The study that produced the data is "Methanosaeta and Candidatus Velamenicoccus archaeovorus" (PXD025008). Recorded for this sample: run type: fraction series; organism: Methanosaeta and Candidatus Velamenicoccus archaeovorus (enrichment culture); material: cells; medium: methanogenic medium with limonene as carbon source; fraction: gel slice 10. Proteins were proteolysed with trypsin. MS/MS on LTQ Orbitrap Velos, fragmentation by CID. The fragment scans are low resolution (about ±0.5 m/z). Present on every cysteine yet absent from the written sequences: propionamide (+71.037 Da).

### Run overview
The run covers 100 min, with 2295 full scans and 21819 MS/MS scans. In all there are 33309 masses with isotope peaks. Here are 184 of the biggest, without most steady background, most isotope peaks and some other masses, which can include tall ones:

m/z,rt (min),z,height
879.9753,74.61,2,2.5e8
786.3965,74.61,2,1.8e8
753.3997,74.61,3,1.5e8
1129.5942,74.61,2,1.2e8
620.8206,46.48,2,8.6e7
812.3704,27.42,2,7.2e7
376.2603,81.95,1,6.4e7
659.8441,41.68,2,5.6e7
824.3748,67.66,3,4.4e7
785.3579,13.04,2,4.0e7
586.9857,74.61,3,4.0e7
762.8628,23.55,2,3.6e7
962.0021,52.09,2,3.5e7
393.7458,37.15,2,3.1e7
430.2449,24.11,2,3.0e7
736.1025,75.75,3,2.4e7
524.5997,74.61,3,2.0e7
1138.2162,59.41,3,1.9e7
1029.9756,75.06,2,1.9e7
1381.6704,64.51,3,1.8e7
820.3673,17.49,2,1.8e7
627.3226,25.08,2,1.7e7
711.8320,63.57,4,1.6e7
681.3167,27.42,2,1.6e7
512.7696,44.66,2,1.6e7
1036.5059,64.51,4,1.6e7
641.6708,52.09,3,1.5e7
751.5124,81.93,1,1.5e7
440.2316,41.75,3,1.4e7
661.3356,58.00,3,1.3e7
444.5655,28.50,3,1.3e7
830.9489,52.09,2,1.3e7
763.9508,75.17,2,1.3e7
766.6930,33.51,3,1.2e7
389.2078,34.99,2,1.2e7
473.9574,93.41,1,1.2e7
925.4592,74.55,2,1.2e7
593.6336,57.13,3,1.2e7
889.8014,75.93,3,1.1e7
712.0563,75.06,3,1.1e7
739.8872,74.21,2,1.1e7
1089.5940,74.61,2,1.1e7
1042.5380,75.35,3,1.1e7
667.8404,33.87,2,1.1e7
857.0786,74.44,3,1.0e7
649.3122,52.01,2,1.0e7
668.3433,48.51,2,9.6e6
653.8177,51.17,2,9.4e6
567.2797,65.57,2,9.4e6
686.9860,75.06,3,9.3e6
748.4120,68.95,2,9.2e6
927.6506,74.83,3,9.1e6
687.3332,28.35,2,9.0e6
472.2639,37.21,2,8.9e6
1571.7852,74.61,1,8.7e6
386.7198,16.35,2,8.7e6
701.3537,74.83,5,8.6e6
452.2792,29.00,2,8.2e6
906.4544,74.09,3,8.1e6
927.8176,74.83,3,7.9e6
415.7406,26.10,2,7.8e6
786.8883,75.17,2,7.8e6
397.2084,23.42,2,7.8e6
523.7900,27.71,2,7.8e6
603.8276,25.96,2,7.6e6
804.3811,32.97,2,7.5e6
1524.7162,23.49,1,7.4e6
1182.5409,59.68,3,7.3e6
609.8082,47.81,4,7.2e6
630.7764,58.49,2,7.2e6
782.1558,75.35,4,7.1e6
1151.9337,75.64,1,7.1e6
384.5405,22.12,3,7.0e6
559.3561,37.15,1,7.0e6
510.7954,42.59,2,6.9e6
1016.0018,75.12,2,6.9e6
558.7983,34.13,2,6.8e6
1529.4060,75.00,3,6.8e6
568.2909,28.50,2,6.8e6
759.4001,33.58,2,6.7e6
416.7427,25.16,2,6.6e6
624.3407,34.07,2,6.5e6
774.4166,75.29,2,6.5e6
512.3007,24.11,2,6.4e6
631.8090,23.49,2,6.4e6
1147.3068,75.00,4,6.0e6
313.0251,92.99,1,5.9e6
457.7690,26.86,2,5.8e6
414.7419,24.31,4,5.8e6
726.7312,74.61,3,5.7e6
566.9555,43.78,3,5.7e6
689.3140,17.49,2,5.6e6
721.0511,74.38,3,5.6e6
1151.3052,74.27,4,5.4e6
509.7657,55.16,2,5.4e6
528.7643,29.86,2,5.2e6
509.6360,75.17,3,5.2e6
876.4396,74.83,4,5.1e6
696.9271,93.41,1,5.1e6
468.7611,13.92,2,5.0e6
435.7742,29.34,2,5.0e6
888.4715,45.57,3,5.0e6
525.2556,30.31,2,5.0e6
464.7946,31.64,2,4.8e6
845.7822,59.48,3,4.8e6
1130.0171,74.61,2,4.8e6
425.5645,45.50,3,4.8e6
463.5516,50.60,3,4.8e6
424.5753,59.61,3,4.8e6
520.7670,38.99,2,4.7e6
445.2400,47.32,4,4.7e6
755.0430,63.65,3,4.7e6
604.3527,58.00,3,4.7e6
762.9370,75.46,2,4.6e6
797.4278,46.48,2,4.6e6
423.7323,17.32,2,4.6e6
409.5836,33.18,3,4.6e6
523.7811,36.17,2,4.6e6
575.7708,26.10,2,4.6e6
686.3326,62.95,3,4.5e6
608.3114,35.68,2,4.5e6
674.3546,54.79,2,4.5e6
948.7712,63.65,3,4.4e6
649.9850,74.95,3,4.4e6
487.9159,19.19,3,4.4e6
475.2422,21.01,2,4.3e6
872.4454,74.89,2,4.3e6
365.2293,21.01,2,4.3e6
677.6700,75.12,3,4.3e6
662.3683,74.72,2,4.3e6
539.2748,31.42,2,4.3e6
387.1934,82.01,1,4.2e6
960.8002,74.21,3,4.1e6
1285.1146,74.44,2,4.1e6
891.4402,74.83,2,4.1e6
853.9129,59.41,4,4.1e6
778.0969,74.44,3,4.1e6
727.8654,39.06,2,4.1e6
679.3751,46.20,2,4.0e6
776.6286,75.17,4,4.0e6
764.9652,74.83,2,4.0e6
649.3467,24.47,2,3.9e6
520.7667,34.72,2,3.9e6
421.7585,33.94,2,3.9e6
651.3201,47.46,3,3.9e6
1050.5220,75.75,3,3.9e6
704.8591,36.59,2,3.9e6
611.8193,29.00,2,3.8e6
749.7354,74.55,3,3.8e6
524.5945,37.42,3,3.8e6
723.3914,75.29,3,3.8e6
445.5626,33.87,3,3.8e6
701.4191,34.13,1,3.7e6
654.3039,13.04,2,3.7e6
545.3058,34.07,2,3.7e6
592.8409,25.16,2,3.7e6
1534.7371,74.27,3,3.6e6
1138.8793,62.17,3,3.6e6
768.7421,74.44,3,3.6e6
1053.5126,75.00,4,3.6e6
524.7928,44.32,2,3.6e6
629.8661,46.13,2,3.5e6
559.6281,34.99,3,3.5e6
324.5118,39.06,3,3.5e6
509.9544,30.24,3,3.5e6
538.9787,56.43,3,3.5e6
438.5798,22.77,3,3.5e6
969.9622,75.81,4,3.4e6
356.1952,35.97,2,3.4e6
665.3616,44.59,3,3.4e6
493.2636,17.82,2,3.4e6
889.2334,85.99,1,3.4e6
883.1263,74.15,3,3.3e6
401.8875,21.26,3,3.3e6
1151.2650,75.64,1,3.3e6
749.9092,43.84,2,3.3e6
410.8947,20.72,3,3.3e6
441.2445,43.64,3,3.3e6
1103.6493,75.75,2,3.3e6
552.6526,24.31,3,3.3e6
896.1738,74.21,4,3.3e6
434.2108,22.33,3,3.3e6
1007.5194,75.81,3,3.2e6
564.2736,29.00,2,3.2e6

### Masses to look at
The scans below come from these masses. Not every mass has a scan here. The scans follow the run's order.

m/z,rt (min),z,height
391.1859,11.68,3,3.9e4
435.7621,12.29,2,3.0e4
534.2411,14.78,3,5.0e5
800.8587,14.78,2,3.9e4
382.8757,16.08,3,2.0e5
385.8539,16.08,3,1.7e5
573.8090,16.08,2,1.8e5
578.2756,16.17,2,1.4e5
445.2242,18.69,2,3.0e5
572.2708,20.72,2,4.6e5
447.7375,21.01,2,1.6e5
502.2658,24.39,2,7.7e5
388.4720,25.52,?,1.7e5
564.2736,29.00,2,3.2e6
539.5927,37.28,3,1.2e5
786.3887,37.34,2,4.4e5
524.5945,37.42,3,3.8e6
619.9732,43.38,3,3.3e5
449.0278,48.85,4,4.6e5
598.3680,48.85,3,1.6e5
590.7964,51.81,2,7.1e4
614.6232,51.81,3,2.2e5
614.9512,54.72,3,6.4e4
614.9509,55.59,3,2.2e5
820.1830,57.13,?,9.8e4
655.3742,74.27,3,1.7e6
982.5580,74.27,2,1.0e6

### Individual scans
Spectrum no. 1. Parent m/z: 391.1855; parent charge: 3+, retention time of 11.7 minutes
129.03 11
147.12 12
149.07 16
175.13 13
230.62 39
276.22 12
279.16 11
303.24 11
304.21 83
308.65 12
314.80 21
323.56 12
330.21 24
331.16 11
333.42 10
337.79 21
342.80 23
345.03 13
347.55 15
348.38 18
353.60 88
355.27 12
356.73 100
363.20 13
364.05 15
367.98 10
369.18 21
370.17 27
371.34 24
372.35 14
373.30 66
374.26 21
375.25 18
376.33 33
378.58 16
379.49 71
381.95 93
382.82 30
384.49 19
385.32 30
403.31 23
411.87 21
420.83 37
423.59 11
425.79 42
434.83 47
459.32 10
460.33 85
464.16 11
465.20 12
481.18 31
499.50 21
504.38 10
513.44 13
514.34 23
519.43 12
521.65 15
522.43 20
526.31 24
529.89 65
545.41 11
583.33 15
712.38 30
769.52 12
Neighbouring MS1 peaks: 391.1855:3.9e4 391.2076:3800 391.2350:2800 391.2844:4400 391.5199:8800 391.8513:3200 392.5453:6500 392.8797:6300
Matched peaks: 175.13 -> y1, 304.21 -> y2, 403.31 -> y3, 460.33 -> y4, 522.43 -> y9²⁺, 276.22 -> b2, 363.20 -> b3, 526.31 -> b4, 583.33 -> b5, 712.38 -> b6, 356.73 -> b6²⁺, 434.83 -> b8²⁺, 499.50 -> b9²⁺, 376.33 -> b7-H2O²⁺, 425.79 -> b8-H2O²⁺
Sequences that fit:
1. KM(ox)SYGEGVER (99%)

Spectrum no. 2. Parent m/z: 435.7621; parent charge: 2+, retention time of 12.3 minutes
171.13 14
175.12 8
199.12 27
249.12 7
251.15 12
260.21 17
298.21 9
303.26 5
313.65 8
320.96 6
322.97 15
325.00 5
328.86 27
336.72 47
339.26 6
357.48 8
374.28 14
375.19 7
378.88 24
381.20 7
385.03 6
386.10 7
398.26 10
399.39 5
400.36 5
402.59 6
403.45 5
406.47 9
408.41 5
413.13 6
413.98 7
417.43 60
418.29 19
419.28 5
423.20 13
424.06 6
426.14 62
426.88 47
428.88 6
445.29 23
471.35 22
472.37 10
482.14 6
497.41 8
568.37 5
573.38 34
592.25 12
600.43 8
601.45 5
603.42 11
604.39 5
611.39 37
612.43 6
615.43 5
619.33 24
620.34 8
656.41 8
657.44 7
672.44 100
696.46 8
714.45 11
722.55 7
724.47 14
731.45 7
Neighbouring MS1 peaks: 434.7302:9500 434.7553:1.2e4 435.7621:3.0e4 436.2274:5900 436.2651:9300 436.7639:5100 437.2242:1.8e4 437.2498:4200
Matched peaks: 175.12 -> y1, 303.26 -> y2, 374.28 -> y3, 445.29 -> y4, 573.38 -> y5, 672.44 -> y6, 336.72 -> y6²⁺, 199.12 -> b2, 298.21 -> b3, 497.41 -> b5, 568.37 -> b6, 696.46 -> b7, 171.13 -> a2, 426.88 -> p-H2O²⁺
Sequences that fit:
1. VVVQAAQR (99%)

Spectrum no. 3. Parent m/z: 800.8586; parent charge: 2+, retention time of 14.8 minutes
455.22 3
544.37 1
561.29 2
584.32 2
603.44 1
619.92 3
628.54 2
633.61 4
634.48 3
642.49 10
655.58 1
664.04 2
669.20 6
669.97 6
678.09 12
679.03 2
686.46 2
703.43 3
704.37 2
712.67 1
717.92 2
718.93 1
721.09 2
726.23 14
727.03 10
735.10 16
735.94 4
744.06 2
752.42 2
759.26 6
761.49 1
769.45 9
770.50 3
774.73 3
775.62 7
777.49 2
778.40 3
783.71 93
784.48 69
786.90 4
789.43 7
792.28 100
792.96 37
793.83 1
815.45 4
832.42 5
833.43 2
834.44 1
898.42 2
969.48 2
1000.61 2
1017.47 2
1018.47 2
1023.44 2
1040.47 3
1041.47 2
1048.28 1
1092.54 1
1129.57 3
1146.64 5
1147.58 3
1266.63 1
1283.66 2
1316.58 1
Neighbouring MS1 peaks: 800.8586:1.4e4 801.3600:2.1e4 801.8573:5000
Matched peaks: 455.22 -> y4, 769.45 -> y7, 1040.47 -> y10, 561.29 -> b4, 703.43 -> b6, 832.42 -> b7, 1017.47 -> b9, 1146.64 -> b10, 642.49 -> b11²⁺, 678.09 -> b12²⁺, 735.10 -> b13²⁺, 752.42 -> y7-NH3, 1023.44 -> y10-NH3, 686.46 -> b6-NH3, 815.45 -> b7-NH3, 1000.61 -> b9-NH3, 1129.57 -> b10-NH3, 792.28 -> p-H2O²⁺, 704.37 -> b6 M+1, 770.50 -> y7 M+1, 833.43 -> b7 M+1, 1018.47 -> b9 M+1, 1041.47 -> y10 M+1, 1147.58 -> b10 M+1
Sequences that fit:
1. QRFEAAEGQEHANN (99%)

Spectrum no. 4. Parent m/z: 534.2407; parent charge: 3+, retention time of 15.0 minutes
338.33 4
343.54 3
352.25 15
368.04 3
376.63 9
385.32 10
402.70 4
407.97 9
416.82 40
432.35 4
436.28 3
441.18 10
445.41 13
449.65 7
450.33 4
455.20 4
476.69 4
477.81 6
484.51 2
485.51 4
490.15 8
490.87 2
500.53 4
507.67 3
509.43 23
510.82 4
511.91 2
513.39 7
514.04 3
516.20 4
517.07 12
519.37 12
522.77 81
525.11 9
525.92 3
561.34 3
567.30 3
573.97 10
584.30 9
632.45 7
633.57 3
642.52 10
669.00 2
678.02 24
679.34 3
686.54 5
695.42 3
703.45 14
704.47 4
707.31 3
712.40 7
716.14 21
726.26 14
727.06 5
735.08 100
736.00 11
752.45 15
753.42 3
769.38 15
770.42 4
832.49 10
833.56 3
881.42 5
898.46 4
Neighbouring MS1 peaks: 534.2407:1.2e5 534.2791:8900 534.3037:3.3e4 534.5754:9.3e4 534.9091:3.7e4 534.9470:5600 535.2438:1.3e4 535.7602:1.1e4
The same neutral mass as scan 3, in a different charge state and at about the same time. The peaks in common include scan 3's b4, b6, b7, b11²⁺, b12²⁺, b13²⁺, y4 and y7.
Matched peaks: 455.20 -> y4, 584.30 -> y5, 712.40 -> y6, 769.38 -> y7, 385.32 -> y7²⁺, 898.46 -> y8, 432.35 -> b3, 561.34 -> b4, 632.45 -> b5, 703.45 -> b6, 352.25 -> b6²⁺, 832.49 -> b7, 416.82 -> b7²⁺, 445.41 -> b8²⁺, 509.43 -> b9²⁺, 573.97 -> b10²⁺, 642.52 -> b11²⁺, 678.02 -> b12²⁺, 735.08 -> b13²⁺, 407.97 -> b7-H2O²⁺, 633.57 -> b5 M+1, 704.47 -> b6 M+1, 770.42 -> y7 M+1, 833.56 -> b7 M+1
Sequences that fit:
1. QRFEAAEGQEHANN (99%)

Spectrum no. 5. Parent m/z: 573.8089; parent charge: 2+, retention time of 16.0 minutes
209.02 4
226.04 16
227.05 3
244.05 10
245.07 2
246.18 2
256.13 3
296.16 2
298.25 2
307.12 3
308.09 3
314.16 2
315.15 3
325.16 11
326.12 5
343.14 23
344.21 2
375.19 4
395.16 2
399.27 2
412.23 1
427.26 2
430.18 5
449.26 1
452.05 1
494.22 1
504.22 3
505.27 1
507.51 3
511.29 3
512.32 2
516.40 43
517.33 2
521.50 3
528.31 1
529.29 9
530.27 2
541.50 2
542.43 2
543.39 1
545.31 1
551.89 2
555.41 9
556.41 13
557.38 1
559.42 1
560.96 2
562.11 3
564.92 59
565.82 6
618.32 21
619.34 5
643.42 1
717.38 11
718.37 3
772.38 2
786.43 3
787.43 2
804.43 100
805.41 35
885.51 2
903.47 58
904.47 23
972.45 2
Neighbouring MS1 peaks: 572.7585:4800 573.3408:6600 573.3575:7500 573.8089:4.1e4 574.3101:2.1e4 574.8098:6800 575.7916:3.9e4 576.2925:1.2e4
Matched peaks: 375.19 -> y3, 504.22 -> y4, 618.32 -> y5, 717.38 -> y6, 804.43 -> y7, 903.47 -> y8, 516.40 -> y9²⁺, 244.05 -> b2, 343.14 -> b3, 430.18 -> b4, 529.29 -> b5, 772.38 -> b7, 972.45 -> b9, 256.13 -> y2-H2O, 786.43 -> y7-H2O, 226.04 -> b2-H2O, 325.16 -> b3-H2O, 511.29 -> b5-H2O, 315.15 -> a3, 564.92 -> p-H2O²⁺, 505.27 -> y4 M+1, 530.27 -> b5 M+1, 619.34 -> y5 M+1, 718.37 -> y6 M+1, 805.41 -> y7 M+1, 904.47 -> y8 M+1
Sequences that fit:
1. DKVSVNETVR (99%)

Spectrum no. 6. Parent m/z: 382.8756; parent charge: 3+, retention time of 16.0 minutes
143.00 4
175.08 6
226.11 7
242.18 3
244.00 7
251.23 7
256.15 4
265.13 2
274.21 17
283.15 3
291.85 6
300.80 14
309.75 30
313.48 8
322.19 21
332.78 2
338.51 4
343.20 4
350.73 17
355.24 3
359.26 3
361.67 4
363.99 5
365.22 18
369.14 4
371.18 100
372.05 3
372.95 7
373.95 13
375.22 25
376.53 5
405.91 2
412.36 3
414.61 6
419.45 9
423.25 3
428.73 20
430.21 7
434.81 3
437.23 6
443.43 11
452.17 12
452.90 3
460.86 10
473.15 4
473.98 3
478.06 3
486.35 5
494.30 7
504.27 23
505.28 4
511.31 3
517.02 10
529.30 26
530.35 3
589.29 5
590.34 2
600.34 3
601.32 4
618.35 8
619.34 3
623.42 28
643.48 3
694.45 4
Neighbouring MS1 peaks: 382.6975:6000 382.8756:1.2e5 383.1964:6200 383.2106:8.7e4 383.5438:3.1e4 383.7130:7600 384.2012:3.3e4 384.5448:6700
The same neutral mass as scan 5, in a different charge state and at about the same time. The peaks in common include that scan's b3, b4, b5, y3, y4 and y5.
Matched peaks: 175.08 -> y1, 274.21 -> y2, 375.22 -> y3, 504.27 -> y4, 618.35 -> y5, 309.75 -> y5²⁺, 359.26 -> y6²⁺, 452.17 -> y8²⁺, 343.20 -> b3, 430.21 -> b4, 529.30 -> b5, 265.13 -> b5²⁺, 322.19 -> b6²⁺, 437.23 -> b8²⁺, 300.80 -> y5-H2O²⁺, 443.43 -> y8-H2O²⁺, 226.11 -> b2-H2O, 505.28 -> y4 M+1, 530.35 -> b5 M+1, 619.34 -> y5 M+1
Sequences that fit:
1. DKVSVNETVR (99%)

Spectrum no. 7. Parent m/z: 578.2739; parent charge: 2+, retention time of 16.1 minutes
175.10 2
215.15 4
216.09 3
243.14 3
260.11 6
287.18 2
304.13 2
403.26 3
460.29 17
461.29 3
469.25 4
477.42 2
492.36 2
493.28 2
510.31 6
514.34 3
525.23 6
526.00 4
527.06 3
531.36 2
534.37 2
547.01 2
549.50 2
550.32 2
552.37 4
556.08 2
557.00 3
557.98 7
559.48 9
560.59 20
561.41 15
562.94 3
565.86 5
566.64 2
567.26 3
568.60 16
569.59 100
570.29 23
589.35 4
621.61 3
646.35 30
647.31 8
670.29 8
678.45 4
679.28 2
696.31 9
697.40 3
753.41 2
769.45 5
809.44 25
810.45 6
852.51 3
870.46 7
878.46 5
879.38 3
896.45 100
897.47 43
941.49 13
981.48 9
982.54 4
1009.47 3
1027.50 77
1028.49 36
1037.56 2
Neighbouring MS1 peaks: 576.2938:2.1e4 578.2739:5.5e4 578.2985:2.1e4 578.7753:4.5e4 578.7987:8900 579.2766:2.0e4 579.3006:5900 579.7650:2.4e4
Compared with scan 1, the neutral mass is about 16.00 Da lighter. The peaks in common include that scan's y1, y2, y3 and y4. Shifted by that mass, divided by the ion's charge: that scan's b2 to 260.11, b4 to 510.31, b5 to 567.26, b6 to 696.31, y9²⁺ to 514.34.
Matched peaks: 175.10 -> y1, 304.13 -> y2, 403.26 -> y3, 460.29 -> y4, 589.35 -> y5, 646.35 -> y6, 809.44 -> y7, 896.45 -> y8, 1027.50 -> y9, 514.34 -> y9²⁺, 260.11 -> b2, 510.31 -> b4, 567.26 -> b5, 696.31 -> b6, 753.41 -> b7, 852.51 -> b8, 981.48 -> b9, 287.18 -> y2-NH3, 878.46 -> y8-H2O, 1009.47 -> y9-H2O, 243.14 -> b2-NH3, 492.36 -> b4-H2O, 550.32 -> b5-NH3, 569.59 -> p-H2O²⁺, 461.29 -> y4 M+1, 647.31 -> y6 M+1, 697.40 -> b6 M+1, 810.45 -> y7 M+1, 897.47 -> y8 M+1, 982.54 -> b9 M+1, 1028.49 -> y9 M+1
Sequences that fit:
1. KMSYGEGVER (99%)

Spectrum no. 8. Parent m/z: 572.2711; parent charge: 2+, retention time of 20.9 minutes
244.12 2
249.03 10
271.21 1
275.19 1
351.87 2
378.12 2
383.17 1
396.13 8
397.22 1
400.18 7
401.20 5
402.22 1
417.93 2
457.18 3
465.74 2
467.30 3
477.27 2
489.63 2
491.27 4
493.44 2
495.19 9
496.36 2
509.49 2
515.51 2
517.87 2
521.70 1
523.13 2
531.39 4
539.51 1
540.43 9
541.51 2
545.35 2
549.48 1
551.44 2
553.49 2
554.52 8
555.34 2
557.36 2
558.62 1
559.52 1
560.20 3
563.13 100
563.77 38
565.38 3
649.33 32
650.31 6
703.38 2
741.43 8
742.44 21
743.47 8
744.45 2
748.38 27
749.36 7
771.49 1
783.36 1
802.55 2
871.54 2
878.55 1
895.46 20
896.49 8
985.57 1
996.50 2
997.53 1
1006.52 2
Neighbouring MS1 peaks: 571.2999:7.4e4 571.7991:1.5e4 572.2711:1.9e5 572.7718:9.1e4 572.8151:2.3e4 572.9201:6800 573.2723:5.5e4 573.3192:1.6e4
Matched peaks: 491.27 -> y5, 649.33 -> y7, 748.38 -> y8, 895.46 -> y9, 996.50 -> y10, 249.03 -> b2, 396.13 -> b3, 495.19 -> b4, 477.27 -> b4-H2O, 467.30 -> a4, 563.13 -> p-H2O²⁺, 397.22 -> b3 M+1, 496.36 -> b4 M+1, 650.31 -> y7 M+1, 749.36 -> y8 M+1, 896.49 -> y9 M+1
Sequences that fit:
1. M(ox)TFVSASEGAK (99%)

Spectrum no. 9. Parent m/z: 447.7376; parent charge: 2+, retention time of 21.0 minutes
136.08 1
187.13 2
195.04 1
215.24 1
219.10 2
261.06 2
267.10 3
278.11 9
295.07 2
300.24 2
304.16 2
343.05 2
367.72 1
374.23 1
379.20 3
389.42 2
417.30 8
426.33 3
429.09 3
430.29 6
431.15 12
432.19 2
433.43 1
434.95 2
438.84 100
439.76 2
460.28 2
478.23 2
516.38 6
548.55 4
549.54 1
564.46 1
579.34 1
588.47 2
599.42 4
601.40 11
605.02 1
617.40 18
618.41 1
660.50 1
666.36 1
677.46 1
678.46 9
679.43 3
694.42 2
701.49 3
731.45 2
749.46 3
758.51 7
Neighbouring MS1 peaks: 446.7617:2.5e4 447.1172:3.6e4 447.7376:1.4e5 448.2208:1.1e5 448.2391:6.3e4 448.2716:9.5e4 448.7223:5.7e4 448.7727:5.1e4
Matched peaks: 417.30 -> y3, 516.38 -> y4, 617.40 -> y5, 731.45 -> y6, 278.11 -> b2, 379.20 -> b3, 599.42 -> y5-H2O, 261.06 -> b2-NH3, 438.84 -> p-H2O²⁺, 618.41 -> y5 M+1
Sequences that fit:
1. YNTVIER (98%)

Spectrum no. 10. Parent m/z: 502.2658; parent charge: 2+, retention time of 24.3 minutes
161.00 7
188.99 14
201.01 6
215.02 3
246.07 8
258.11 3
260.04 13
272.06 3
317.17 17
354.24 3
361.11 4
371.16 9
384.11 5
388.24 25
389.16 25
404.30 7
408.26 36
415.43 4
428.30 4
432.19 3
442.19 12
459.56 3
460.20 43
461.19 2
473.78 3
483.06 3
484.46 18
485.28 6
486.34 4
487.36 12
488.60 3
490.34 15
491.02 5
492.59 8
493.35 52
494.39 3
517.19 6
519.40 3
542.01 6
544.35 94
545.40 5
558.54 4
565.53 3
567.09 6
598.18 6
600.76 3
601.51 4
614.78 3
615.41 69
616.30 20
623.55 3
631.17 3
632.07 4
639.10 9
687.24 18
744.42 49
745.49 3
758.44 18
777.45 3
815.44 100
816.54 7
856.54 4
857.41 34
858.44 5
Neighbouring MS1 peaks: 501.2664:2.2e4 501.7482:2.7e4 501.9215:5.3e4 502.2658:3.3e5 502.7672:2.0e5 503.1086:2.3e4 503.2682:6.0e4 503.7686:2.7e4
Matched peaks: 246.07 -> y2, 317.17 -> y3, 388.24 -> y4, 487.36 -> y5, 544.35 -> y6, 615.41 -> y7, 744.42 -> y8, 815.44 -> y9, 408.26 -> y9²⁺, 473.78 -> y10²⁺, 188.99 -> b2, 260.04 -> b3, 389.16 -> b4, 460.20 -> b5, 517.19 -> b6, 616.30 -> b7, 687.24 -> b8, 758.44 -> b9, 857.41 -> b10, 371.16 -> b4-H2O, 442.19 -> b5-H2O, 598.18 -> b7-H2O, 161.00 -> a2, 361.11 -> a4, 432.19 -> a5, 493.35 -> p-H2O²⁺, 461.19 -> b5 M+1, 545.40 -> y6 M+1, 745.49 -> y8 M+1, 816.54 -> y9 M+1, 858.44 -> b10 M+1
Sequences that fit:
1. GMAEAGVAAVK (99%)

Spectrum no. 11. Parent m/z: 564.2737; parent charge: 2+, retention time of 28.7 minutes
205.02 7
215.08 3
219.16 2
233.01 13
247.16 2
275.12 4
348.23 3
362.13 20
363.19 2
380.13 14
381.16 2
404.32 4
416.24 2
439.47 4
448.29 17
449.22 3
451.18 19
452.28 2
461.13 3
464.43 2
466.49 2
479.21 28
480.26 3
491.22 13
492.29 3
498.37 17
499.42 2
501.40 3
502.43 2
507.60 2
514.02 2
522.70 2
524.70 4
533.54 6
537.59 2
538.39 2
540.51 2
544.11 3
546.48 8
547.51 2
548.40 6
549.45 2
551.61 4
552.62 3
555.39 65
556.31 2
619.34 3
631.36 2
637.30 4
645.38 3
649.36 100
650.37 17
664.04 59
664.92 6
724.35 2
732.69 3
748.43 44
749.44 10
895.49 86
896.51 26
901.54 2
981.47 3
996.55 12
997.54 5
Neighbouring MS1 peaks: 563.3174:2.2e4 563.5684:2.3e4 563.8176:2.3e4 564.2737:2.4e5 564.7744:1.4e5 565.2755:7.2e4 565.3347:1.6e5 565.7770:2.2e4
Relative to scan 8, the neutral mass is about 15.99 Da lighter. The peaks in common include scan 8's y5, y7, y8, y9 and y10. Moved by the same mass: scan 8's b2 to 233.01, b3 to 380.13, b4 to 479.21.
Matched peaks: 275.12 -> y3, 404.32 -> y4, 491.22 -> y5, 649.36 -> y7, 748.43 -> y8, 895.49 -> y9, 448.29 -> y9²⁺, 996.55 -> y10, 233.01 -> b2, 380.13 -> b3, 479.21 -> b4, 637.30 -> b6, 724.35 -> b7, 981.47 -> b10, 215.08 -> b2-H2O, 362.13 -> b3-H2O, 461.13 -> b4-H2O, 548.40 -> b5-H2O, 619.34 -> b6-H2O, 205.02 -> a2, 451.18 -> a4, 555.39 -> p-H2O²⁺, 381.16 -> b3 M+1, 480.26 -> b4 M+1, 492.29 -> y5 M+1, 549.45 -> b5-H2O M+1, 650.37 -> y7 M+1, 749.44 -> y8 M+1, 896.51 -> y9 M+1, 997.54 -> y10 M+1
Sequences that fit:
1. MTFVSASEGAK (99%)

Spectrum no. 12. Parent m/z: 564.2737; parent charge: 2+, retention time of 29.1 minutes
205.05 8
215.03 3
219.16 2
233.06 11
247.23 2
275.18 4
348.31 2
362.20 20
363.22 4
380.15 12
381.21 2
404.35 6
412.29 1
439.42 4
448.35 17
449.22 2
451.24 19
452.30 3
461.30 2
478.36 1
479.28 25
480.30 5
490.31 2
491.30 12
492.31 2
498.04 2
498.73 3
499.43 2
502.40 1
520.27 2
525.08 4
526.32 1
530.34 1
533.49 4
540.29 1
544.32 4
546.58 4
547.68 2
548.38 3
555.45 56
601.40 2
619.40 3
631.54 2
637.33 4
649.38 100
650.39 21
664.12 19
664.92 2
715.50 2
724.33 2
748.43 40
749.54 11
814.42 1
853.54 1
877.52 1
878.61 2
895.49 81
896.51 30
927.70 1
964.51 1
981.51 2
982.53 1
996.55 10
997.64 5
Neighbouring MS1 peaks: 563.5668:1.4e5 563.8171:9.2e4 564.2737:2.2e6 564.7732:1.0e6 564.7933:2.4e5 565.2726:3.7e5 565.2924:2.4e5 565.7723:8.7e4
Same precursor as scan 11 and at about the same time. Shared peaks include scan 11's y3, y4, y5, y7, y8, y9, y9²⁺ and y10.
Matched peaks: 275.18 -> y3, 404.35 -> y4, 491.30 -> y5, 649.38 -> y7, 748.43 -> y8, 895.49 -> y9, 448.35 -> y9²⁺, 996.55 -> y10, 498.73 -> y10²⁺, 233.06 -> b2, 380.15 -> b3, 479.28 -> b4, 637.33 -> b6, 724.33 -> b7, 981.51 -> b10, 544.32 -> y6-H2O, 215.03 -> b2-H2O, 362.20 -> b3-H2O, 548.38 -> b5-H2O, 619.40 -> b6-H2O, 205.05 -> a2, 451.24 -> a4, 555.45 -> p-H2O²⁺, 381.21 -> b3 M+1, 480.30 -> b4 M+1, 492.31 -> y5 M+1, 650.39 -> y7 M+1, 749.54 -> y8 M+1, 896.51 -> y9 M+1, 997.64 -> y10 M+1
Sequences that fit:
1. MTFVSASEGAK (99%)

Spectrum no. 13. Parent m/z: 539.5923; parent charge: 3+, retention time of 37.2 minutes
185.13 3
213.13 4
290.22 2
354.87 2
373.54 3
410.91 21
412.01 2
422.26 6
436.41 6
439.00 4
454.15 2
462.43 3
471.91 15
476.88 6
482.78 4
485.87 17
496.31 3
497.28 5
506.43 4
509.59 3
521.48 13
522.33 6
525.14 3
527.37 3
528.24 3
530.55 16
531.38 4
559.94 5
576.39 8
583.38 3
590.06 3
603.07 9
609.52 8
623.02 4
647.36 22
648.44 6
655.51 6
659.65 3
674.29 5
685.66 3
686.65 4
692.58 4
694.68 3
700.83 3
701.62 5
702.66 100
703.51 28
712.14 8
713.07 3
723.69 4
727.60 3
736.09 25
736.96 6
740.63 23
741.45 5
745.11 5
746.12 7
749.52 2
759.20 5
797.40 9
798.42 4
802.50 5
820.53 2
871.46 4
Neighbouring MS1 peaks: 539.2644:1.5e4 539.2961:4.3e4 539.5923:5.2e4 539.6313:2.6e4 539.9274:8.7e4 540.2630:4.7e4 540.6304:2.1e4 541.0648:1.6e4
Matched peaks: 749.52 -> y6, 820.53 -> y7, 410.91 -> y7²⁺, 740.63 -> y13²⁺, 496.31 -> b5, 797.40 -> b7, 736.09 -> b13²⁺, 702.66 -> y12-H2O²⁺, 798.42 -> b7 M+1
Sequences that fit:
1. HGLMGWDAGRYPEK (99%)

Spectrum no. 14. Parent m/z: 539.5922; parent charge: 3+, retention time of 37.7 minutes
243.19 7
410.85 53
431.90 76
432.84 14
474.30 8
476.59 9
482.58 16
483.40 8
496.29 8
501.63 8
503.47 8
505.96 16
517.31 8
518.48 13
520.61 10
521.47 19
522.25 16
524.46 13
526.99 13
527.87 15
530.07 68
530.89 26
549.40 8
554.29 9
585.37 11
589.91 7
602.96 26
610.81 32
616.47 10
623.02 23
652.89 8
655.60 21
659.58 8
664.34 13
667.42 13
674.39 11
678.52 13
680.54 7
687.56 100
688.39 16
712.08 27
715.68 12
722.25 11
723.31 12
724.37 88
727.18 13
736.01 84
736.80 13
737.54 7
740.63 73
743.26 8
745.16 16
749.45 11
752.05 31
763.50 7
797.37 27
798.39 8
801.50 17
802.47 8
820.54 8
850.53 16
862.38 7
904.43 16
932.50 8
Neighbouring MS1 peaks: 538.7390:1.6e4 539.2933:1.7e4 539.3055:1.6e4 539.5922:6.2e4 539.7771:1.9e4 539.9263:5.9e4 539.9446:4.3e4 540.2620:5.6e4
The same precursor as scan 13 and at about the same time. Shared peaks include that scan's b5, b7, b13²⁺, y6, y7, y7²⁺ and y13²⁺.
Matched peaks: 749.45 -> y6, 820.54 -> y7, 410.85 -> y7²⁺, 589.91 -> y10²⁺, 655.60 -> y11²⁺, 712.08 -> y12²⁺, 740.63 -> y13²⁺, 496.29 -> b5, 797.37 -> b7, 623.02 -> b11²⁺, 736.01 -> b13²⁺, 674.39 -> y5-H2O, 664.34 -> b6-H2O, 798.39 -> b7 M+1
Sequences that fit:
1. HGLMGWDAGRYPEK (99%)

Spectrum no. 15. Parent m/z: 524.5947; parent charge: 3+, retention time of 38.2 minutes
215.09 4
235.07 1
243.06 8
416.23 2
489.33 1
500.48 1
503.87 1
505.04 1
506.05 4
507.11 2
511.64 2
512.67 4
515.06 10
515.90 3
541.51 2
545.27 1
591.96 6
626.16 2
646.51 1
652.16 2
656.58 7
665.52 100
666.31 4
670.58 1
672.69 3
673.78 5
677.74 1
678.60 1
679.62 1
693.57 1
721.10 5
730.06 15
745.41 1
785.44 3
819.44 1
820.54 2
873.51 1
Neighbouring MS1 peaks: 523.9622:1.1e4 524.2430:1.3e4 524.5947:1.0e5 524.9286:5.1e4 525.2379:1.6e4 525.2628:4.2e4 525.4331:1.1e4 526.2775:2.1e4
Matched peaks: 416.23 -> y4, 591.96 -> y12²⁺, 665.52 -> y13²⁺, 730.06 -> y14²⁺, 243.06 -> b2, 215.09 -> a2
Sequences that fit:
1. LEFTAHGASIEGPDK (99%)

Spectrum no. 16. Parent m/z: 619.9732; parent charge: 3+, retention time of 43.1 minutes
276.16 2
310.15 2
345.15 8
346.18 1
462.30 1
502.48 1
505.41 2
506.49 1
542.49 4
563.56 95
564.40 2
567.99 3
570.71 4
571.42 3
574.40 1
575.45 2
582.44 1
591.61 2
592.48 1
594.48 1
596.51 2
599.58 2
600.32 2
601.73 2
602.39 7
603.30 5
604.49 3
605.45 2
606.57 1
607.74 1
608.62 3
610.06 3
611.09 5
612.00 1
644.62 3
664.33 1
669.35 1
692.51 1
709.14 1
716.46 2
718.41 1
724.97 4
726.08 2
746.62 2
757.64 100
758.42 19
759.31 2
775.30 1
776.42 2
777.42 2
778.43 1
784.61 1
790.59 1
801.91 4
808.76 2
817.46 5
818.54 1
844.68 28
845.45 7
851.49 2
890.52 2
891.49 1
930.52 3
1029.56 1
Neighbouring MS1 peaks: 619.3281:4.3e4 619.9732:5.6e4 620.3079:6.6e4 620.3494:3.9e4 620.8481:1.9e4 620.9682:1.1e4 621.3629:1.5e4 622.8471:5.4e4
Matched peaks: none made
Sequences that fit: no confident match

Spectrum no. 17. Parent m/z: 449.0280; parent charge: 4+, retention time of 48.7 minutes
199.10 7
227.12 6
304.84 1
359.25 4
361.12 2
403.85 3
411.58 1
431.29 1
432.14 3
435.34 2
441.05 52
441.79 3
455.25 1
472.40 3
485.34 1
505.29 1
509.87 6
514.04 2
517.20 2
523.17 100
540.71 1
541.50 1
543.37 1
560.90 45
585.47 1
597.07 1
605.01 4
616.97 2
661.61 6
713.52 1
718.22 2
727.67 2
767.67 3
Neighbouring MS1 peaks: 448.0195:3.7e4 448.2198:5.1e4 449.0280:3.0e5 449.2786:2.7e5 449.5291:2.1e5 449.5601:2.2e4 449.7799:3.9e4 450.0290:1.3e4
Matched peaks: 359.25 -> y3, 472.40 -> y4, 523.17 -> y13³⁺, 560.90 -> y14³⁺, 227.12 -> b2, 605.01 -> b10²⁺, 767.67 -> b13²⁺, 199.10 -> a2, 441.05 -> y11-H2O³⁺ or b11³⁺
Sequences that fit:
1. IIIDEKRPDQIIVLK (99%)

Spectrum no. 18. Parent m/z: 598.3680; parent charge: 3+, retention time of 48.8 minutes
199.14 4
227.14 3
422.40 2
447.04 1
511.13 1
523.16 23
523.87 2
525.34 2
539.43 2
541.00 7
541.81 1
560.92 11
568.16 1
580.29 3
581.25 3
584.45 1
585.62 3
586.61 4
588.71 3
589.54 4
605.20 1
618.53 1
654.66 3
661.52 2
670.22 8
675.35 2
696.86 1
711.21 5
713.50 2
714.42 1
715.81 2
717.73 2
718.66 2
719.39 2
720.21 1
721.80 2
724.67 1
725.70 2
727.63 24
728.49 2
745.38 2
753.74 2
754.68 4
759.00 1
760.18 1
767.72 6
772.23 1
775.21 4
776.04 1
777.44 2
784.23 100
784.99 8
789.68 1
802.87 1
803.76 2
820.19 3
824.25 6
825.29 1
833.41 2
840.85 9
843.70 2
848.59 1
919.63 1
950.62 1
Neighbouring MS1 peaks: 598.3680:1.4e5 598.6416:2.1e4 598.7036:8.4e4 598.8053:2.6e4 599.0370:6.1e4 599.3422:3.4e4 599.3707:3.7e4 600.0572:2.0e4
The same neutral mass as scan 17, in a different charge state and at about the same time. Shared peaks include scan 17's b2, b13²⁺, y13³⁺ and y14³⁺.
Matched peaks: 585.62 -> y5, 713.50 -> y6, 670.22 -> y11²⁺, 727.63 -> y12²⁺, 784.23 -> y13²⁺, 523.16 -> y13³⁺, 840.85 -> y14²⁺, 560.92 -> y14³⁺, 227.14 -> b2, 541.00 -> b9²⁺, 767.72 -> b13²⁺, 824.25 -> b14²⁺, 199.14 -> a2
Sequences that fit:
1. IIIDEKRPDQIIVLK (99%)

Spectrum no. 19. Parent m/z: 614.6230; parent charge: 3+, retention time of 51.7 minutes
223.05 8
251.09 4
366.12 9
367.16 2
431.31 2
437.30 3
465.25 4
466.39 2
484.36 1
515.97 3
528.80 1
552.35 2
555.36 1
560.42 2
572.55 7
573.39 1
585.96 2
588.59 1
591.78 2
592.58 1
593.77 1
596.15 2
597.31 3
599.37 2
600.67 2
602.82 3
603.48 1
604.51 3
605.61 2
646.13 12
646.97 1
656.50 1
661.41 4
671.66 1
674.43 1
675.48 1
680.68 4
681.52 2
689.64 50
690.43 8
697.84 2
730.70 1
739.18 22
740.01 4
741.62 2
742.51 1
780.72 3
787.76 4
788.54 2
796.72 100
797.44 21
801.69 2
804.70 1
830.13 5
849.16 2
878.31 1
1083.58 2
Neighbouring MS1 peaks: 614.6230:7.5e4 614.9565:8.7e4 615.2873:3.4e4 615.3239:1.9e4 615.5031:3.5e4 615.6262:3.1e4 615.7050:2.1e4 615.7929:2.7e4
Matched peaks: 515.97 -> y9²⁺, 572.55 -> y10²⁺, 646.13 -> y11²⁺, 689.64 -> y12²⁺, 739.18 -> y13²⁺, 796.72 -> y14²⁺, 251.09 -> b2, 366.12 -> b3, 465.25 -> b4, 223.05 -> a2, 367.16 -> b3 M+1
Sequences that fit:
1. SYDVSFINFNGTNAHR (90%)

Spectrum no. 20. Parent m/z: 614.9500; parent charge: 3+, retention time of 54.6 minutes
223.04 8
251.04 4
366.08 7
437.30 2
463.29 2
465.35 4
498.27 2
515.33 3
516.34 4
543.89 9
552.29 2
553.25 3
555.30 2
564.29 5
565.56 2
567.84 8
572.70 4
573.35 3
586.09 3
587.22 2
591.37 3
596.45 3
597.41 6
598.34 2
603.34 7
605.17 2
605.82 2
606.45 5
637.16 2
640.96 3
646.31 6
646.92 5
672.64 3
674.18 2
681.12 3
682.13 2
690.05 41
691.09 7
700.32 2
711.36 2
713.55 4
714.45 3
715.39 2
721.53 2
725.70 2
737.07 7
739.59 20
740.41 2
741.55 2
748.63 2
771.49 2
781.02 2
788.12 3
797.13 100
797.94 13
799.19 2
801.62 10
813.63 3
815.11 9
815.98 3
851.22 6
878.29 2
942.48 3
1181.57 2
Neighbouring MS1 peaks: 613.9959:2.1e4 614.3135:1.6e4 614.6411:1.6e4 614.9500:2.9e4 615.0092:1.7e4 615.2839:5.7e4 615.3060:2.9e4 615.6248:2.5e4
Relative to scan 19, this peptide measures about 0.98 Da heavier. Recurring here: scan 19's b3, b4, y9²⁺, y10²⁺, y11²⁺, y12²⁺, y13²⁺ and y14²⁺.
Matched peaks: 516.34 -> y9²⁺, 572.70 -> y10²⁺, 646.31 -> y11²⁺, 690.05 -> y12²⁺, 739.59 -> y13²⁺, 797.13 -> y14²⁺, 251.04 -> b2, 366.08 -> b3, 465.35 -> b4, 552.29 -> b5, 223.04 -> a2
Sequences that fit:
1. SYDVSFINFN(deam)GTNAHR (70%)
2. SYDVSFIN(deam)FNGTNAHR (15%)
3. SYDVSFINFNGTN(deam)AHR (10%)
The fragments leave the site open.

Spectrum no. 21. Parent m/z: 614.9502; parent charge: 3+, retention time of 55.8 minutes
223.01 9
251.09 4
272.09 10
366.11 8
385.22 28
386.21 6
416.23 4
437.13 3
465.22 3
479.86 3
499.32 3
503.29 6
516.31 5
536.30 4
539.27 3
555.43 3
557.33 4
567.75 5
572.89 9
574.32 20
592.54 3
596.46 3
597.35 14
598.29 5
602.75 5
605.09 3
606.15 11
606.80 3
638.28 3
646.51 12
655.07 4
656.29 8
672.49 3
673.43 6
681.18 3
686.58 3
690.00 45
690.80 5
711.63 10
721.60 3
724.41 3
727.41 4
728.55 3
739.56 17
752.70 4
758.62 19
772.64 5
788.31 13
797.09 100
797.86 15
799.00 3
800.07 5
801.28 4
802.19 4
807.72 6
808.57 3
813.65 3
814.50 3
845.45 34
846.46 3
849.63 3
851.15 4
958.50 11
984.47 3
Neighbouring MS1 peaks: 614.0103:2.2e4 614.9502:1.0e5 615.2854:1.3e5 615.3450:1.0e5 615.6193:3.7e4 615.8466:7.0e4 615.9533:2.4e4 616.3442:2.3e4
Matched peaks: 516.31 -> y9²⁺, 572.89 -> y10²⁺, 646.51 -> y11²⁺, 690.00 -> y12²⁺, 739.56 -> y13²⁺, 797.09 -> y14²⁺, 251.09 -> b2, 366.11 -> b3, 465.22 -> b4, 223.01 -> a2
Sequences that fit:
1. SYDVSFINFN(deam)GTNAHR (45%)
2. SYDVSFIN(deam)FNGTNAHR (40%)
3. SYDVSFINFNGTN(deam)AHR (10%)
The fragments leave the site open.

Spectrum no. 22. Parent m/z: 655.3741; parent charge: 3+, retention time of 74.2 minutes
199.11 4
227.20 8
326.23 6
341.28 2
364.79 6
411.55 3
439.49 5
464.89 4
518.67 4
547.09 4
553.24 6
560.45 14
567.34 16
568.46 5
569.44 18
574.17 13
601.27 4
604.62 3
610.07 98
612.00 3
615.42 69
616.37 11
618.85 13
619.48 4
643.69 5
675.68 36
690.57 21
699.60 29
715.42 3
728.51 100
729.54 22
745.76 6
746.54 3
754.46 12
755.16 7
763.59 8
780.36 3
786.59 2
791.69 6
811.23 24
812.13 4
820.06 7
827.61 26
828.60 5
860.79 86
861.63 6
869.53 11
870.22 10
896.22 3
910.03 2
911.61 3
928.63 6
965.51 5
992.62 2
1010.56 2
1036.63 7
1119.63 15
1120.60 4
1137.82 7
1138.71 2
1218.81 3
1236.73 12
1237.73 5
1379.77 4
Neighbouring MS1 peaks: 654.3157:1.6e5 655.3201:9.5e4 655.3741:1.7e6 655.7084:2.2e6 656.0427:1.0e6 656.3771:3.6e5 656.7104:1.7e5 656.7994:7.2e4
Matched peaks: 615.42 -> y5, 728.51 -> y6, 364.79 -> y6²⁺, 827.61 -> y7, 928.63 -> y8, 464.89 -> y8²⁺, 699.60 -> y12²⁺, 763.59 -> y13²⁺, 820.06 -> y14²⁺, 869.53 -> y15²⁺, 227.20 -> b2, 326.23 -> b3, 439.49 -> b4, 567.34 -> b5, 965.51 -> b8, 1036.63 -> b9, 1137.82 -> b10, 569.44 -> b10²⁺, 1236.73 -> b11, 618.85 -> b11²⁺, 675.68 -> b12²⁺, 1379.77 -> y12-H2O, 690.57 -> y12-H2O²⁺, 754.46 -> y13-H2O²⁺, 811.23 -> y14-H2O²⁺, 860.79 -> y15-H2O²⁺, 1119.63 -> b10-H2O, 560.45 -> b10-H2O²⁺, 1218.81 -> b11-H2O, 610.07 -> b11-H2O²⁺, 568.46 -> b5 M+1, 616.37 -> y5 M+1, 729.54 -> y6 M+1, 828.60 -> y7 M+1, 1138.71 -> b10 M+1, 1237.73 -> b11 M+1
Sequences that fit:
1. LIVIQPWDATVIPEIEK (99%)

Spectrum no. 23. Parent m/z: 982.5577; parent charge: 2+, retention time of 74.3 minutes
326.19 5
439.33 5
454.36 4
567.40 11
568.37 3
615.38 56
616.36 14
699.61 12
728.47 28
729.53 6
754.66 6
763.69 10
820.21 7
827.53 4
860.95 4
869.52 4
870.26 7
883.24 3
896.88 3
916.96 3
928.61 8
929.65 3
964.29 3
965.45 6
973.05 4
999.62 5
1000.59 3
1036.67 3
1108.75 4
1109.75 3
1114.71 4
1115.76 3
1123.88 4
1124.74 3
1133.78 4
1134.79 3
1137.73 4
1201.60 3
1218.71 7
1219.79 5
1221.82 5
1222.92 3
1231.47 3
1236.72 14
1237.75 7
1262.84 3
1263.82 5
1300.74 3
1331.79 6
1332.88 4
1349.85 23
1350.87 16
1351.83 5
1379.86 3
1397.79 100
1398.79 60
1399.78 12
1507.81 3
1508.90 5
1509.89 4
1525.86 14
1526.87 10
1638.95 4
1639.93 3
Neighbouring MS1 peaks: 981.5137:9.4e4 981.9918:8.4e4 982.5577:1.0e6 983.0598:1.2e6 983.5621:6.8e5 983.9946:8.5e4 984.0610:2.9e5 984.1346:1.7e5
Same neutral mass as scan 22, at another charge and at about the same time. Recurring here: that scan's b11, y5, y6, y7, y8, y12²⁺, y13²⁺ and y15²⁺.
Matched peaks: 615.38 -> y5, 728.47 -> y6, 827.53 -> y7, 928.61 -> y8, 999.62 -> y9, 1114.71 -> y10, 1300.74 -> y11, 1397.79 -> y12, 699.61 -> y12²⁺, 1525.86 -> y13, 763.69 -> y13²⁺, 1638.95 -> y14, 869.52 -> y15²⁺, 326.19 -> b3, 439.33 -> b4, 567.40 -> b5, 965.45 -> b8, 1036.67 -> b9, 1137.73 -> b10, 1236.72 -> b11, 1349.85 -> b12, 1379.86 -> y12-H2O, 1507.81 -> y13-H2O, 1508.90 -> y13-NH3, 1218.71 -> b11-H2O, 1331.79 -> b12-H2O, 568.37 -> b5 M+1, 616.36 -> y5 M+1, 729.53 -> y6 M+1, 929.65 -> y8 M+1, 1000.59 -> y9 M+1, 1115.76 -> y10 M+1, 1237.75 -> b11 M+1, 1350.87 -> b12 M+1, 1398.79 -> y12 M+1, 1509.89 -> y13-NH3 M+1, 1526.87 -> y13 M+1, 1639.93 -> y14 M+1
Sequences that fit:
1. LIVIQPWDATVIPEIEK (99%)

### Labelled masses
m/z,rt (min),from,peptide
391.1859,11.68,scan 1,KM(ox)SYGEGVER
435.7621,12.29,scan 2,VVVQAAQR
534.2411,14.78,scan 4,QRFEAAEGQEHANN
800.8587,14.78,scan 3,QRFEAAEGQEHANN
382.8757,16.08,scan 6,DKVSVNETVR
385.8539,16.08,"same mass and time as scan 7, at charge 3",KMSYGEGVER
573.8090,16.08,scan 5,DKVSVNETVR
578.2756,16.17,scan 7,KMSYGEGVER
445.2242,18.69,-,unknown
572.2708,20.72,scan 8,M(ox)TFVSASEGAK
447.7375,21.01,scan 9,YNTVIER
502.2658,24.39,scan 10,GMAEAGVAAVK
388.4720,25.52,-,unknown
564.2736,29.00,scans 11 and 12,MTFVSASEGAK
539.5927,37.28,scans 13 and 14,HGLMGWDAGRYPEK
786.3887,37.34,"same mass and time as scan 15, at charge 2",LEFTAHGASIEGPDK
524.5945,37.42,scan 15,LEFTAHGASIEGPDK
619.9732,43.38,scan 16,unknown
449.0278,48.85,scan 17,IIIDEKRPDQIIVLK
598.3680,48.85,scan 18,IIIDEKRPDQIIVLK
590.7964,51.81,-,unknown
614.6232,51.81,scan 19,SYDVSFINFNGTNAHR
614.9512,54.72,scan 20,SYDVSFINFN(deam)GTNAHR (site uncertain)
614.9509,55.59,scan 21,SYDVSFINFN(deam)GTNAHR (site uncertain)
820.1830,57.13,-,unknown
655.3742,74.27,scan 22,LIVIQPWDATVIPEIEK
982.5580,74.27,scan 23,LIVIQPWDATVIPEIEK